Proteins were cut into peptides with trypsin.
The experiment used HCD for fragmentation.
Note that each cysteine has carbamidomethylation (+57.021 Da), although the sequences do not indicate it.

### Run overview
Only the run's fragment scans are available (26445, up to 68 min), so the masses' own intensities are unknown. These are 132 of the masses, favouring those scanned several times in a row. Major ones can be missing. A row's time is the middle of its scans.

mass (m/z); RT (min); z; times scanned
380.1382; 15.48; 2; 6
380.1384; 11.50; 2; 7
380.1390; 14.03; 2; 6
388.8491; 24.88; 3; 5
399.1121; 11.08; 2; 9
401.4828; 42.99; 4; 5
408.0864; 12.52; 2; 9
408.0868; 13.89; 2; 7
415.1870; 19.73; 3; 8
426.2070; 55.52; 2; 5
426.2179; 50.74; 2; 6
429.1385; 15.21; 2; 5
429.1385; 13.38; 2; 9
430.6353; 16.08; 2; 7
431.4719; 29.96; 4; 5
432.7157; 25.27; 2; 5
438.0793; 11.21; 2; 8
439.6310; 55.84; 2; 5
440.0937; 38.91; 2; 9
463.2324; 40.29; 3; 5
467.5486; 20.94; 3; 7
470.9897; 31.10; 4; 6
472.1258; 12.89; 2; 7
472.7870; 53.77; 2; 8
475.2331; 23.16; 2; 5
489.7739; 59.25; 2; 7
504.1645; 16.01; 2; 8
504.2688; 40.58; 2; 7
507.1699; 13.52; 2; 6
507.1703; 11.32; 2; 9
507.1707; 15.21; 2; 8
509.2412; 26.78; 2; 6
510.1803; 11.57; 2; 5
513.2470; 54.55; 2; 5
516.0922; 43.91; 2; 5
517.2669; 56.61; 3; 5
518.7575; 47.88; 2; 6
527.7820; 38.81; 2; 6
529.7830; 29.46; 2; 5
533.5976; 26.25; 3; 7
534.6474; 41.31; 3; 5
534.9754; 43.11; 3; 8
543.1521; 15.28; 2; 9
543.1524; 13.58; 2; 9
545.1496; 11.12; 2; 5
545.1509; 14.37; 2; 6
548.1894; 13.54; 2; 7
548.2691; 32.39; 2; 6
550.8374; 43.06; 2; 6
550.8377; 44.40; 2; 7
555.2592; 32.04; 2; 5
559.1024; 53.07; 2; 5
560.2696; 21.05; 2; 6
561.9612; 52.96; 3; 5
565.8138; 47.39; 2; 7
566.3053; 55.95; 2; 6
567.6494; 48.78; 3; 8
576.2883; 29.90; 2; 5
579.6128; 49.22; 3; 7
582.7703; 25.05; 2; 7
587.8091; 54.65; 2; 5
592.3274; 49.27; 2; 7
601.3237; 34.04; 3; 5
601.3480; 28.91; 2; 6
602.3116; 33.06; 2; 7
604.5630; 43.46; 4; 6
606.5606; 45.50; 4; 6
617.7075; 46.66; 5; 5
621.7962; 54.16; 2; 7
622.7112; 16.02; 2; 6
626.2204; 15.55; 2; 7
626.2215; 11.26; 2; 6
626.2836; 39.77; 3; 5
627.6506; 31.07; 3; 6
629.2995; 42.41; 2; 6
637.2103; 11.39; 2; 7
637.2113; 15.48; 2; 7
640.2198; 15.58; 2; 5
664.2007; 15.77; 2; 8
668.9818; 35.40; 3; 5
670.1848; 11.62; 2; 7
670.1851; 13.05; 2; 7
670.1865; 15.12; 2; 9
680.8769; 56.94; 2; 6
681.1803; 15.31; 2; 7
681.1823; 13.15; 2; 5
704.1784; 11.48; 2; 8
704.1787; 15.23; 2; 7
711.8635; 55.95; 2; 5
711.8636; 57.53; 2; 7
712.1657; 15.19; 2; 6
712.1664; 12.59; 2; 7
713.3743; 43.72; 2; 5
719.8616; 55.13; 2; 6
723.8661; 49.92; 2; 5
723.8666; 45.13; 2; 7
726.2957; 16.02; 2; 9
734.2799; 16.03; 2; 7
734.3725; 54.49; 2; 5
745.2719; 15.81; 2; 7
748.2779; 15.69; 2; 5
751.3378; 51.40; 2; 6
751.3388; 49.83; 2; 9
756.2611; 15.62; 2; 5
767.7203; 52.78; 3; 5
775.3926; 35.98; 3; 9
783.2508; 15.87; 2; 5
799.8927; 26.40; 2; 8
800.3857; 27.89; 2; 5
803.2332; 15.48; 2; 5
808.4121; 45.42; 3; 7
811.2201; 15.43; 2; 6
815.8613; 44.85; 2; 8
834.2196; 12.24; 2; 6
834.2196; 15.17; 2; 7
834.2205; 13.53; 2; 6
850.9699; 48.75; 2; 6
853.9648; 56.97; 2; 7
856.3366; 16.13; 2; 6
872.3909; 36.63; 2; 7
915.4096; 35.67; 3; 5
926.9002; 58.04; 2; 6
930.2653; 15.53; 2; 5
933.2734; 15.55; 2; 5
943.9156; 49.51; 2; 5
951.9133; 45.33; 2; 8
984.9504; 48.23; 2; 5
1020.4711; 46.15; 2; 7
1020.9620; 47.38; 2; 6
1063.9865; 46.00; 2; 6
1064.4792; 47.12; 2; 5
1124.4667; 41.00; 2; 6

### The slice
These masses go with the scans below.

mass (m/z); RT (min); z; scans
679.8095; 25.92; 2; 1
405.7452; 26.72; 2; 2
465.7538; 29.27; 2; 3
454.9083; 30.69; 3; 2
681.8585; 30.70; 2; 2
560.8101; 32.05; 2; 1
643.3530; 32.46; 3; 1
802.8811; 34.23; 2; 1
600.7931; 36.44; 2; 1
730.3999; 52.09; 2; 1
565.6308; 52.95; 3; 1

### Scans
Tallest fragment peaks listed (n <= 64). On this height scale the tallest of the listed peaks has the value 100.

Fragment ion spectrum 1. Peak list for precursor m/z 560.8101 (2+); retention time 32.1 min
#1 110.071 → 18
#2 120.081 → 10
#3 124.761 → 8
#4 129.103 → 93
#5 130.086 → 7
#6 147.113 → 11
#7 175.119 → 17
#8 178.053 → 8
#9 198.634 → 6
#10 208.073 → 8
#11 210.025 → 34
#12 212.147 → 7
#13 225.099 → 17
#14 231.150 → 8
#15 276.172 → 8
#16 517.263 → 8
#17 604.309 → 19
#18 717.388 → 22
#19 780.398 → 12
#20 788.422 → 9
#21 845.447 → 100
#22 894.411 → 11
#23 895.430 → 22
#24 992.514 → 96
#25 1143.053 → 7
Candidate: KFGALSENVR
ID confidence: 0.99
Alternative assignments: none found
Fragment annotation:
| m/z | ion |
|---|---|
| 845.447 | y8 |
| 992.514 | y9 |
| 717.388 | y6 |
| 604.309 | y5 |
| 175.119 | y1 |
| 120.081 | imm. F |
| 788.422 | y7 |
| 276.172 | b2 |

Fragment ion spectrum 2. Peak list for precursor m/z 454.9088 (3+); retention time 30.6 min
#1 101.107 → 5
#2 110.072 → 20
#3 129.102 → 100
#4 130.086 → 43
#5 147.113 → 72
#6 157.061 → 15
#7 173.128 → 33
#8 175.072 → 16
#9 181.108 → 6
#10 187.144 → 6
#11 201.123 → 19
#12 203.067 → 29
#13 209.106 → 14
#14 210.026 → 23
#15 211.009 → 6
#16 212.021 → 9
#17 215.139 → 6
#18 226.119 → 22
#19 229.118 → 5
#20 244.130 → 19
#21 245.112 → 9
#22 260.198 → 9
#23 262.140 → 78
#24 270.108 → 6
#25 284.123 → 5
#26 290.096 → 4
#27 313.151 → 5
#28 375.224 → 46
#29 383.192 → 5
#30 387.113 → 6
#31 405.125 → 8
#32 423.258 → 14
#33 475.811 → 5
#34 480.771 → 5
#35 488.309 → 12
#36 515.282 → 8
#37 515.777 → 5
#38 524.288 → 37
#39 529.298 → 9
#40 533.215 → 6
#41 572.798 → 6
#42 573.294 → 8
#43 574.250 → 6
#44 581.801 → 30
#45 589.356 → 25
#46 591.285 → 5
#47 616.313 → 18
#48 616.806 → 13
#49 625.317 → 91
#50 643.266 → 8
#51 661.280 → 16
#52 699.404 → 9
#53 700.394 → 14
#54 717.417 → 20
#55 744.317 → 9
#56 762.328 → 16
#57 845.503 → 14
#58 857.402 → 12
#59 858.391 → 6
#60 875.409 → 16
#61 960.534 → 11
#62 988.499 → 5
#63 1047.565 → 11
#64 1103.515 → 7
Candidate: ISDSDKQTILDK
ID confidence: 0.99
Alternative assignments: none found
Fragment annotation:
| m/z | ion |
|---|---|
| 129.102 | y1-H2O |
| 625.317 | y11++ |
| 262.140 | y2 |
| 147.113 | y1 |
| 375.224 | y3 |
| 130.086 | y1-NH3 |
| 524.288 | y9++ |
| 173.128 | a2 |
| 581.801 | y10++ |
| 203.067 | internal SD |
| 589.356 | y5 |
| 717.417 | y6 |
| 201.123 | b2 |
| 244.130 | y2-H2O |
| 616.313 | y11-H2O++ |
| 175.072 | internal SD-CO |
| 875.409 | b8 |
| 700.394 | y6-NH3 |
| 423.258 | y7++ |
| 845.503 | y7 |
| 616.806 | y11-NH3++ |
| 488.309 | y4 |
| 857.402 | b8-H2O |
| 960.534 | y8 |
| 1047.565 | y9 |
| 245.112 | y2-NH3 |
| 699.404 | y6-H2O |
| 405.125 | internal SDSD |
| 515.282 | y9-H2O++ |
| 858.391 | b8-NH3 |
| 215.139 | internal TI |
| 572.798 | y10-H2O++ |
| 187.144 | internal TI-CO |
| 480.771 | y8++ |
| 988.499 | b9 |
| 101.107 | imm. K |
| 515.777 | y9-NH3++ |
| 229.118 | internal LD |
| 290.096 | internal SDS |

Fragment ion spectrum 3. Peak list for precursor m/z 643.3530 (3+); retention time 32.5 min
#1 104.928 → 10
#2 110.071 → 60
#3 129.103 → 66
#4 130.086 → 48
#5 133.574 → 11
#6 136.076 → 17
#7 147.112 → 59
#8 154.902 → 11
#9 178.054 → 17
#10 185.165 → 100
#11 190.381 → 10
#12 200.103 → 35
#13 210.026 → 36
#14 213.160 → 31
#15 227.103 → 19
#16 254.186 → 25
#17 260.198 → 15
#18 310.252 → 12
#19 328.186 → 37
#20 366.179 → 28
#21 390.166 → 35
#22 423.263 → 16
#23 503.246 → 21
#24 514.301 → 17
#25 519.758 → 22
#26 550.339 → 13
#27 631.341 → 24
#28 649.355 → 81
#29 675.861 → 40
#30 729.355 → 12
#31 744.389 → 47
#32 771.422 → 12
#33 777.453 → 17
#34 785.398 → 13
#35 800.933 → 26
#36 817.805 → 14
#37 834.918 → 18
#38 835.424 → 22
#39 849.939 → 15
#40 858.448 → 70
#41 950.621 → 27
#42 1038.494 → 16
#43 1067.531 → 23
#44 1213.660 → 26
Candidate: LVDLHHGEHLKPEYIK
ID confidence: 0.99
Alternative assignments: none found
Fragment annotation:
| m/z | ion |
|---|---|
| 185.165 | a2 |
| 649.355 | y5 |
| 858.448 | y14++ |
| 129.103 | y1-H2O |
| 110.071 | imm. H |
| 147.112 | y1 |
| 130.086 | y1-NH3 |
| 744.389 | y12++ |
| 675.861 | y11++ |
| 328.186 | b3 |
| 390.166 | internal PEY |
| 213.160 | b2 |
| 366.179 | internal DLH |
| 800.933 | y13++ |
| 1213.660 | y10 |
| 631.341 | y5-H2O |
| 835.424 | b14++ M+1 |
| 519.758 | b9++ |
| 503.246 | internal PEYI |
| 227.103 | internal PE |
| 834.918 | b14++ |
| 136.076 | imm. Y |
| 777.453 | y6 |
| 514.301 | y8++ |
| 423.263 | y3 |
| 260.198 | y2 |
| 849.939 | y14-NH3++ |

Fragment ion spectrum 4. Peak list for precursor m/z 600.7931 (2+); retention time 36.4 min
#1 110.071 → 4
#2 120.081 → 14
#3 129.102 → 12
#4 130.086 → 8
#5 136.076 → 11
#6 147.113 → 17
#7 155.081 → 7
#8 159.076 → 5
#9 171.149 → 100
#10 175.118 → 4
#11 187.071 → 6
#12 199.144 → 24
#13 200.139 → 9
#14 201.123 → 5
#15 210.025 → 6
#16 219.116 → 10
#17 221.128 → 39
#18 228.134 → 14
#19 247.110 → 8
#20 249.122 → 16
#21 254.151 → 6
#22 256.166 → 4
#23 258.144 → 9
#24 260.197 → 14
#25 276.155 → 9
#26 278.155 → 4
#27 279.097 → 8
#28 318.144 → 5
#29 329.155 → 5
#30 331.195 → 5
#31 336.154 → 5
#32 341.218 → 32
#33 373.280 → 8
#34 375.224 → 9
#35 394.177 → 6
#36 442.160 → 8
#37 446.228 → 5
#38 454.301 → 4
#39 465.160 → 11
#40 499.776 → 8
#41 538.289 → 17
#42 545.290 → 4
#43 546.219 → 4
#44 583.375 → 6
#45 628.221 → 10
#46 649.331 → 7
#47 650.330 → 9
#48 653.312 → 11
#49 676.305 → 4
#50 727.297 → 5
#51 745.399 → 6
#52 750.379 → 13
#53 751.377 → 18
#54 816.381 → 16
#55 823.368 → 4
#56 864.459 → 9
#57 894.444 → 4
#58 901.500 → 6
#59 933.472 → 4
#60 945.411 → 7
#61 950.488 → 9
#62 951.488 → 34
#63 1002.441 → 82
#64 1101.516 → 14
Candidate: VVGEYDYVEK
ID confidence: 0.99
Alternative assignments: none found
Fragment annotation:
| m/z | ion |
|---|---|
| 171.149 | a2 |
| 1002.441 | y8 |
| 199.144 | b2 |
| 538.289 | y4 |
| 147.113 | y1 |
| 816.381 | y6 |
| 1101.516 | y9 |
| 129.102 | y1-H2O |
| 465.160 | internal GEYD |
| 136.076 | imm. Y |
| 653.312 | y5 |
| 375.224 | y3 |
| 258.144 | y2-H2O |
| 276.155 | y2 |
| 279.097 | internal YD |
| 130.086 | y1-NH3 |
| 442.160 | internal YDY |
| 945.411 | y7 |
| 187.071 | internal GE |
| 159.076 | internal GE-CO |
| 256.166 | b3 |

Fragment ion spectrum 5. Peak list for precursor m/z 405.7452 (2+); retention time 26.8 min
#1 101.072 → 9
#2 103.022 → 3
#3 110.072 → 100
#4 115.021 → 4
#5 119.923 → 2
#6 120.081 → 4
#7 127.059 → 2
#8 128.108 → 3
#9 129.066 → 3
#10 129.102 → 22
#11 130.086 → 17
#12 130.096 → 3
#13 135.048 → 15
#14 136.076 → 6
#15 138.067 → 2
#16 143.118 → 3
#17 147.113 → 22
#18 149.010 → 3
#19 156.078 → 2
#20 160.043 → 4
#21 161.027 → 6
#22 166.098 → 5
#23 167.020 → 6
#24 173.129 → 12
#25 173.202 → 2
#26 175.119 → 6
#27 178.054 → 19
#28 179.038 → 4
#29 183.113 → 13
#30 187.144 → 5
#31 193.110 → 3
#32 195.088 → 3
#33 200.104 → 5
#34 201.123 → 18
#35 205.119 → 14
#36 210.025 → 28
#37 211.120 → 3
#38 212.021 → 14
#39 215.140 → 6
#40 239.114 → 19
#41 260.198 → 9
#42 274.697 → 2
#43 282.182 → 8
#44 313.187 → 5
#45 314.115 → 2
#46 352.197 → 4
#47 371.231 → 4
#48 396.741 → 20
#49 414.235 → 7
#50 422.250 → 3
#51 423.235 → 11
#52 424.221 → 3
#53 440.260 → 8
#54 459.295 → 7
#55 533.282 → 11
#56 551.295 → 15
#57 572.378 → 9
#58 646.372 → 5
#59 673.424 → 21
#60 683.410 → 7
Candidate: HTLAQIK
ID confidence: 0.99
Alternative assignments: none found
Fragment annotation:
| m/z | ion |
|---|---|
| 110.072 | imm. H |
| 147.113 | y1 |
| 129.102 | y1-H2O |
| 673.424 | y6 |
| 396.741 | precursor-H2O++ |
| 239.114 | b2 |
| 130.086 | y1-NH3 |
| 551.295 | b5 |
| 533.282 | b5-H2O |
| 423.235 | b4 |
| 101.072 | imm. Q |
| 572.378 | y5 |
| 260.198 | y2 |
| 459.295 | y4 |
| 414.235 | internal TLAQ |
| 215.140 | internal TL |
| 187.144 | internal TL-CO |
| 313.187 | internal LAQ |
| 646.372 | b6-H2O |
| 200.104 | internal AQ |
| 371.231 | y3-NH3 |
| 352.197 | b3 |
| 211.120 | a2 |

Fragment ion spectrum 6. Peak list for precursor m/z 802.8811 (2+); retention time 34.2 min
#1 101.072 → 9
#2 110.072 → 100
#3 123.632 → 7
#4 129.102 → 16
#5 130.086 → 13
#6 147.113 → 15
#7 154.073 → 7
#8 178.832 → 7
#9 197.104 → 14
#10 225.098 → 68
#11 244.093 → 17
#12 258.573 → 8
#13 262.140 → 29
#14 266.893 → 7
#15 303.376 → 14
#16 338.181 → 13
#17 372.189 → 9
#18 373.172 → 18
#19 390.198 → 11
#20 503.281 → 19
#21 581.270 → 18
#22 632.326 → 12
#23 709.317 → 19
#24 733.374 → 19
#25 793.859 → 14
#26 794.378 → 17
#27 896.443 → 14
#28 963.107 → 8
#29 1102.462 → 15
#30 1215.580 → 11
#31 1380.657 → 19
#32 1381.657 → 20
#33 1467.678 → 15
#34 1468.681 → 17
Candidate: HSIQDQYTELQDK
ID confidence: 0.99
Alternative assignments: none found
Fragment annotation:
| m/z | ion |
|---|---|
| 110.072 | imm. H |
| 225.098 | b2 |
| 262.140 | y2 |
| 1381.657 | y11 M+1 |
| 709.317 | b6 |
| 733.374 | y6 |
| 1380.657 | y11 |
| 503.281 | y4 |
| 581.270 | b5 |
| 373.172 | y3-NH3 |
| 1468.681 | y12 M+1 |
| 794.378 | precursor-NH3++ |
| 244.093 | internal QD |
| 129.102 | y1-H2O |
| 147.113 | y1 |
| 1102.462 | b9 |
| 1467.678 | y12 |
| 197.104 | a2 |
| 896.443 | y7 |
| 130.086 | y1-NH3 |
| 338.181 | b3 |
| 632.326 | y5 |
| 390.198 | y3 |
| 1215.580 | b10 |
| 101.072 | imm. Q |
| 372.189 | y3-H2O |

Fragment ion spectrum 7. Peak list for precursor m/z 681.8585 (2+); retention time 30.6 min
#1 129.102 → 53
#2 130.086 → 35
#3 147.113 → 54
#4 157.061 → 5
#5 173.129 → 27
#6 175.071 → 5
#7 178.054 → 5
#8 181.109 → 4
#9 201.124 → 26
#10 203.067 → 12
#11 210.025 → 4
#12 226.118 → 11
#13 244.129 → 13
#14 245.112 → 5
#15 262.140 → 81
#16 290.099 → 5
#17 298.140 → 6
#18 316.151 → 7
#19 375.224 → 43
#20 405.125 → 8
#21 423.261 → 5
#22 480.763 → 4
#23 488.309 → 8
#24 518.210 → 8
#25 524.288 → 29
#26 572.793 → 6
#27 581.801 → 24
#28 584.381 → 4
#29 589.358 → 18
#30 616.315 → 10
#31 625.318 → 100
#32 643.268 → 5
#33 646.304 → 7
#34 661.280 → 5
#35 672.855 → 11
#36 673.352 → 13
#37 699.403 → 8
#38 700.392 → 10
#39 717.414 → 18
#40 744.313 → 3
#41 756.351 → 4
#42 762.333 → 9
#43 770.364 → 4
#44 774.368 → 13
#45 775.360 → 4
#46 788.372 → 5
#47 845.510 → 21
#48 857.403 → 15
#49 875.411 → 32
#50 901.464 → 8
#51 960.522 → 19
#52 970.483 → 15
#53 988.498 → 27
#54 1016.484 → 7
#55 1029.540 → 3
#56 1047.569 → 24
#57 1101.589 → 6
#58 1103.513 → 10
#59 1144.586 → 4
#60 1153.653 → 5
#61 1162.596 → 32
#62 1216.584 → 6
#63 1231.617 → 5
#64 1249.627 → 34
Same neutral mass as scan 2, in a different charge state and at about the same time. Shared peaks include scan 2's y5, y6, y7, y7++, y9, y9++, y10++ and y11++.
Candidate: ISDSDKQTILDK
ID confidence: 0.99
Alternative assignments: none found
Fragment annotation:
| m/z | ion |
|---|---|
| 625.318 | y11++ |
| 262.140 | y2 |
| 147.113 | y1 |
| 129.102 | y1-H2O |
| 375.224 | y3 |
| 130.086 | y1-NH3 |
| 1249.627 | y11 |
| 875.411 | b8 |
| 1162.596 | y10 |
| 524.288 | y9++ |
| 173.129 | a2 |
| 988.498 | b9 |
| 201.124 | b2 |
| 581.801 | y10++ |
| 1047.569 | y9 |
| 845.510 | y7 |
| 717.414 | y6 |
| 589.358 | y5 |
| 970.483 | b9-H2O |
| 857.403 | b8-H2O |
| 774.368 | b7 |
| 673.352 | precursor-NH3++ |
| 244.129 | y2-H2O |
| 203.067 | internal SD |
| 672.855 | precursor-H2O++ |
| 616.315 | y11-H2O++ |
| 700.392 | y6-NH3 |
| 488.309 | y4 |
| 699.403 | y6-H2O |
| 518.210 | b5 |
| 405.125 | internal SDSD |
| 316.151 | b3 |
| 646.304 | b6 |
| 298.140 | b3-H2O |
| 1101.589 | b10 |
| 572.793 | y10-H2O++ |
| 1231.617 | y11-H2O |
| 423.261 | y7++ |
| 245.112 | y2-NH3 |
| 290.099 | internal SDS |
| 175.071 | internal SD-CO |
| 756.351 | b7-H2O |
| 1144.586 | y10-H2O |

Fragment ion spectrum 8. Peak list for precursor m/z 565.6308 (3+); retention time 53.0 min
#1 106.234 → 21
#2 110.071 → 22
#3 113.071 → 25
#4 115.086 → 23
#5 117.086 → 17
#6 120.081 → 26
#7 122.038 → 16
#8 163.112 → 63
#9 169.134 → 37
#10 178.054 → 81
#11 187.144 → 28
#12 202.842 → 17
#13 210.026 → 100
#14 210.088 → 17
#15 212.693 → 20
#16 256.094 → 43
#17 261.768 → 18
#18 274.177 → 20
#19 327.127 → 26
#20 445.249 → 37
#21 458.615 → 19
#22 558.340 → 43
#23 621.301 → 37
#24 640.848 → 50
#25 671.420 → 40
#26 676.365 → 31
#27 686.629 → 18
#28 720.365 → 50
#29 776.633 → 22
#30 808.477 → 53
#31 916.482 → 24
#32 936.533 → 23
Candidate: RDAACALQHLLAAAGR picked at isotope +1
ID confidence: 0.90
Alternative assignments: none found
Fragment annotation:
| m/z | ion |
|---|---|
| 808.477 | y8 |
| 640.848 | y12++ |
| 558.340 | y6 |
| 671.420 | y7 |
| 445.249 | y5 |
| 676.365 | y13++ |
| 936.533 | y9 |
| 110.071 | imm. H |

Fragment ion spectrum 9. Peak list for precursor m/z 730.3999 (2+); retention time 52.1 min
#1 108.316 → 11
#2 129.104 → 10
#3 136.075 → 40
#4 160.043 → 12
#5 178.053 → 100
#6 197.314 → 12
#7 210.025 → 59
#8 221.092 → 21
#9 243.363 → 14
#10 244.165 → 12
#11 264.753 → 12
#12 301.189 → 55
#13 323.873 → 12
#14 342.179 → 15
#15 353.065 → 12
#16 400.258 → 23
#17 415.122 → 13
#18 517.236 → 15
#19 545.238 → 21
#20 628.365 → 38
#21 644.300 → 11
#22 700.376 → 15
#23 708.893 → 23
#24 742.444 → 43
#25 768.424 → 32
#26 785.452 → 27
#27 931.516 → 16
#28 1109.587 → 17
Candidate: YGLN[Deamidated]NIRDLVGPK
ID confidence: 0.40
Alternative assignments: YGLNN[Deamidated]IRDLVGPK, probability 0.25
Fragment annotation, taking the likeliest candidate:
| m/z | ion |
|---|---|
| 301.189 | y3 |
| 136.075 | imm. Y |
| 628.365 | y6 |
| 400.258 | y4 |
| 545.238 | b5-H2O |
| 221.092 | b2 |
| 1109.587 | y10-NH3 |
| 244.165 | y2 |
| 129.104 | y1-H2O |

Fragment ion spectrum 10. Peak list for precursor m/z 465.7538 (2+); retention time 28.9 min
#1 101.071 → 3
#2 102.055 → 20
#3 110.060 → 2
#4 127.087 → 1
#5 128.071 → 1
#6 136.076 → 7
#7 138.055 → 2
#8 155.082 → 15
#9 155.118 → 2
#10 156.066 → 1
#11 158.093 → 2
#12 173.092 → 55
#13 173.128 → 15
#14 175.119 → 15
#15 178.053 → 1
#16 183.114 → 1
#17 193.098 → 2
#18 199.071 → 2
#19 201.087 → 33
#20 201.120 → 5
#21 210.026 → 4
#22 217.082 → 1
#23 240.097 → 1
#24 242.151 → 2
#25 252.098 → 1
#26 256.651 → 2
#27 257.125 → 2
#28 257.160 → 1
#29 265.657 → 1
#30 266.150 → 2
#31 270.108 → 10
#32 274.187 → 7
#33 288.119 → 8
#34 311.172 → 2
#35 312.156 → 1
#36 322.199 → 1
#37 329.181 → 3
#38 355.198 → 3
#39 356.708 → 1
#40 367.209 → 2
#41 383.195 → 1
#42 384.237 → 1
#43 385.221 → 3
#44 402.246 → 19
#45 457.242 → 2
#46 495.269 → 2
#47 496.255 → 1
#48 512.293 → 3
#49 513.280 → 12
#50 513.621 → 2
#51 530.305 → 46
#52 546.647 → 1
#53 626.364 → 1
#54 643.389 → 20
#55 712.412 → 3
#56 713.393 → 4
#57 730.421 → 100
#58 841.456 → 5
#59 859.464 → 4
Candidate: AESLQQVR
ID confidence: 0.99
Alternative assignments: none found
Fragment annotation:
| m/z | ion |
|---|---|
| 730.421 | y6 |
| 173.092 | a2 |
| 530.305 | y4 |
| 201.087 | b2 |
| 643.389 | y5 |
| 102.055 | imm. E |
| 402.246 | y3 |
| 175.119 | y1 |
| 513.280 | y4-NH3 |
| 270.108 | b3-H2O |
| 288.119 | b3 |
| 274.187 | y2 |
| 841.456 | y7-H2O |
| 859.464 | y7 |
| 713.393 | y6-NH3 |
| 101.071 | imm. Q |
| 512.293 | y4-H2O |
| 385.221 | y3-NH3 |
| 712.412 | y6-H2O |
| 329.181 | internal SLQ |
| 199.071 | internal ES-H2O |
| 158.093 | y1-NH3 |
| 457.242 | precursor-NH3++ |
| 242.151 | internal LQ |
| 311.172 | internal SLQ-H2O |
| 257.125 | internal QQ |
| 265.657 | y4++ |
| 626.364 | y5-NH3 |
| 217.082 | internal ES |
| 384.237 | y3-H2O |
| 257.160 | y2-NH3 |
| 322.199 | y5++ |
| 383.195 | b4-H2O |
| 356.708 | y6-H2O++ |

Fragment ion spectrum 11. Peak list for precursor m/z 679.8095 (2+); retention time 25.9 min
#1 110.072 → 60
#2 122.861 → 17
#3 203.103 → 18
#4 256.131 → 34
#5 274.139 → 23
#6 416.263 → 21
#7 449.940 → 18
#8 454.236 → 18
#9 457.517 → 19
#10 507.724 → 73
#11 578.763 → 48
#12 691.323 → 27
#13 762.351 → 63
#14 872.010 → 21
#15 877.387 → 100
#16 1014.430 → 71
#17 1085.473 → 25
Candidate: TTAAHDACDAVAR
ID confidence: 0.99
Alternative assignments: none found
Fragment annotation:
| m/z | ion |
|---|---|
| 877.387 | y8 |
| 507.724 | y9++ |
| 1014.430 | y9 |
| 762.351 | y7 |
| 110.072 | imm. H |
| 578.763 | y11++ |
| 256.131 | b3-H2O |
| 691.323 | y6 |
| 1085.473 | y10 |
| 274.139 | b3 |
| 416.263 | y4 |
| 203.103 | b2 |

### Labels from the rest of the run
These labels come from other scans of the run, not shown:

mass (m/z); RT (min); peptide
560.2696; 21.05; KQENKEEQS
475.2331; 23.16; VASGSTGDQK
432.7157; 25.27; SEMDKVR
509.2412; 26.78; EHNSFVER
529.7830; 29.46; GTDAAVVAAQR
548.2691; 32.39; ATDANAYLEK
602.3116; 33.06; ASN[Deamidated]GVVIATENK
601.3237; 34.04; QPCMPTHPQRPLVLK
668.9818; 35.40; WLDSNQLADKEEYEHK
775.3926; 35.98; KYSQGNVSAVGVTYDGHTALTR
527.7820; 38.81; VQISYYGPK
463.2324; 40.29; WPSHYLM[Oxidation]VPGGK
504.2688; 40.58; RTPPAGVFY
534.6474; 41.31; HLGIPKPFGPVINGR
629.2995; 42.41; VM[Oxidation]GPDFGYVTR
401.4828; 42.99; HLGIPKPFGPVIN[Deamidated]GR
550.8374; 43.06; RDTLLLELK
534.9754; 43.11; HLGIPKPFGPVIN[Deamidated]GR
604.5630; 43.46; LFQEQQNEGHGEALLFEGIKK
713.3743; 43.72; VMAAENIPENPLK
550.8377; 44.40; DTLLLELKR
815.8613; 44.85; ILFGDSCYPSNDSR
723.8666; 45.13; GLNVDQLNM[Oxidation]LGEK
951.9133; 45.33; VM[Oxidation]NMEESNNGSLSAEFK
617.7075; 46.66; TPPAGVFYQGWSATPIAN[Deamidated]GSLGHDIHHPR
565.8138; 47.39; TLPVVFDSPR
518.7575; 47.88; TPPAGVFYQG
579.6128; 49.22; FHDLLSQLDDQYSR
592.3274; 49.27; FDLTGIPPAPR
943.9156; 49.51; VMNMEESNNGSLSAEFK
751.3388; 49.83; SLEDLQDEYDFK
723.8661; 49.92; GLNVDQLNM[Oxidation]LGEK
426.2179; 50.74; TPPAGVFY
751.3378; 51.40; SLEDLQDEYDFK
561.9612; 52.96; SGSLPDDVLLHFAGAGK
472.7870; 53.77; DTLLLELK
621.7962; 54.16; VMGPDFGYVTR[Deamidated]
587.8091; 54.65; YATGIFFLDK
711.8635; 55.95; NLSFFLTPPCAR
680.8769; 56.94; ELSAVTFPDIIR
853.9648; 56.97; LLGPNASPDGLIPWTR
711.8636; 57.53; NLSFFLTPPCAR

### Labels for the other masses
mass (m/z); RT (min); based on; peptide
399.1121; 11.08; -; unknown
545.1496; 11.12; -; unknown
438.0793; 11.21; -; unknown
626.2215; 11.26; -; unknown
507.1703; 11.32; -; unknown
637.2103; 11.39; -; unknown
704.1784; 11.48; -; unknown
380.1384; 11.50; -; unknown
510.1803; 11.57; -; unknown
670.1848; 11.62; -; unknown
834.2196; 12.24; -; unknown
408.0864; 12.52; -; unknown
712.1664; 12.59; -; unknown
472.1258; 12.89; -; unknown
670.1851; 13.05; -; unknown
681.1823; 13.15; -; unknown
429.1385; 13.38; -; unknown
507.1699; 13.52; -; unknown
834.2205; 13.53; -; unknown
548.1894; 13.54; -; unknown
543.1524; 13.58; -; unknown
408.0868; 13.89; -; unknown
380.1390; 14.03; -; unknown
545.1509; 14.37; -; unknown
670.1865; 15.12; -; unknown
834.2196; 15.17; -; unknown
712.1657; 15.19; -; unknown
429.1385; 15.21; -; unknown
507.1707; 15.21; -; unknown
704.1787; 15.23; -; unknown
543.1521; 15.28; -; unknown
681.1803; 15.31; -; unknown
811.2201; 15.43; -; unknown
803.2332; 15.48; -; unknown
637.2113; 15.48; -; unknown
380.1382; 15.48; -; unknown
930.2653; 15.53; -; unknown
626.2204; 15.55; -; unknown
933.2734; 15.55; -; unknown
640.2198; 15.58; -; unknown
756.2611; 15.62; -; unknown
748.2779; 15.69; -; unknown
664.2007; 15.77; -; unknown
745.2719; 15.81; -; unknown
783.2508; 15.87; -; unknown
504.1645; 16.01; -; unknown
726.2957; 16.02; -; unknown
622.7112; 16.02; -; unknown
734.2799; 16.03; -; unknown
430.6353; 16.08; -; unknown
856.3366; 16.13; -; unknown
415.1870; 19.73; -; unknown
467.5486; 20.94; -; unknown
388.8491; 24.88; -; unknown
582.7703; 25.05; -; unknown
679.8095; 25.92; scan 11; TTAAHDACDAVAR
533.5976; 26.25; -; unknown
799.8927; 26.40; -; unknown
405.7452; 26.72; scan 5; HTLAQIK
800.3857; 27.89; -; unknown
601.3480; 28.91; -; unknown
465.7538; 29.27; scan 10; AESLQQVR
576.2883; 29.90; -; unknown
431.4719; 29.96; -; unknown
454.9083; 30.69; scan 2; ISDSDKQTILDK
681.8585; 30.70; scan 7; ISDSDKQTILDK
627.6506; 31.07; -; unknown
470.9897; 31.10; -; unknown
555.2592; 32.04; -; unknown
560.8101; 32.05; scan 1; KFGALSENVR
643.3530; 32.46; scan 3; LVDLHHGEHLKPEYIK
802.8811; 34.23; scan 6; HSIQDQYTELQDK
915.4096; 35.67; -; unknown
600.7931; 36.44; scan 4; VVGEYDYVEK
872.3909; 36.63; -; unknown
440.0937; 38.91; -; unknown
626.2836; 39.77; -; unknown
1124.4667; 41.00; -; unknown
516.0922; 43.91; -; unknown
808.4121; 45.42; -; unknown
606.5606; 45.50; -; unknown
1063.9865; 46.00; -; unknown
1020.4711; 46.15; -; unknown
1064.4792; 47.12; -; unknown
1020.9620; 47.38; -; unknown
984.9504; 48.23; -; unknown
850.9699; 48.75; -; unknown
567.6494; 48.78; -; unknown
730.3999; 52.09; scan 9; YGLN[Deamidated]NIRDLVGPK (only a guess)
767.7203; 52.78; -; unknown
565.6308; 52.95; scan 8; RDAACALQHLLAAAGR picked at isotope +1
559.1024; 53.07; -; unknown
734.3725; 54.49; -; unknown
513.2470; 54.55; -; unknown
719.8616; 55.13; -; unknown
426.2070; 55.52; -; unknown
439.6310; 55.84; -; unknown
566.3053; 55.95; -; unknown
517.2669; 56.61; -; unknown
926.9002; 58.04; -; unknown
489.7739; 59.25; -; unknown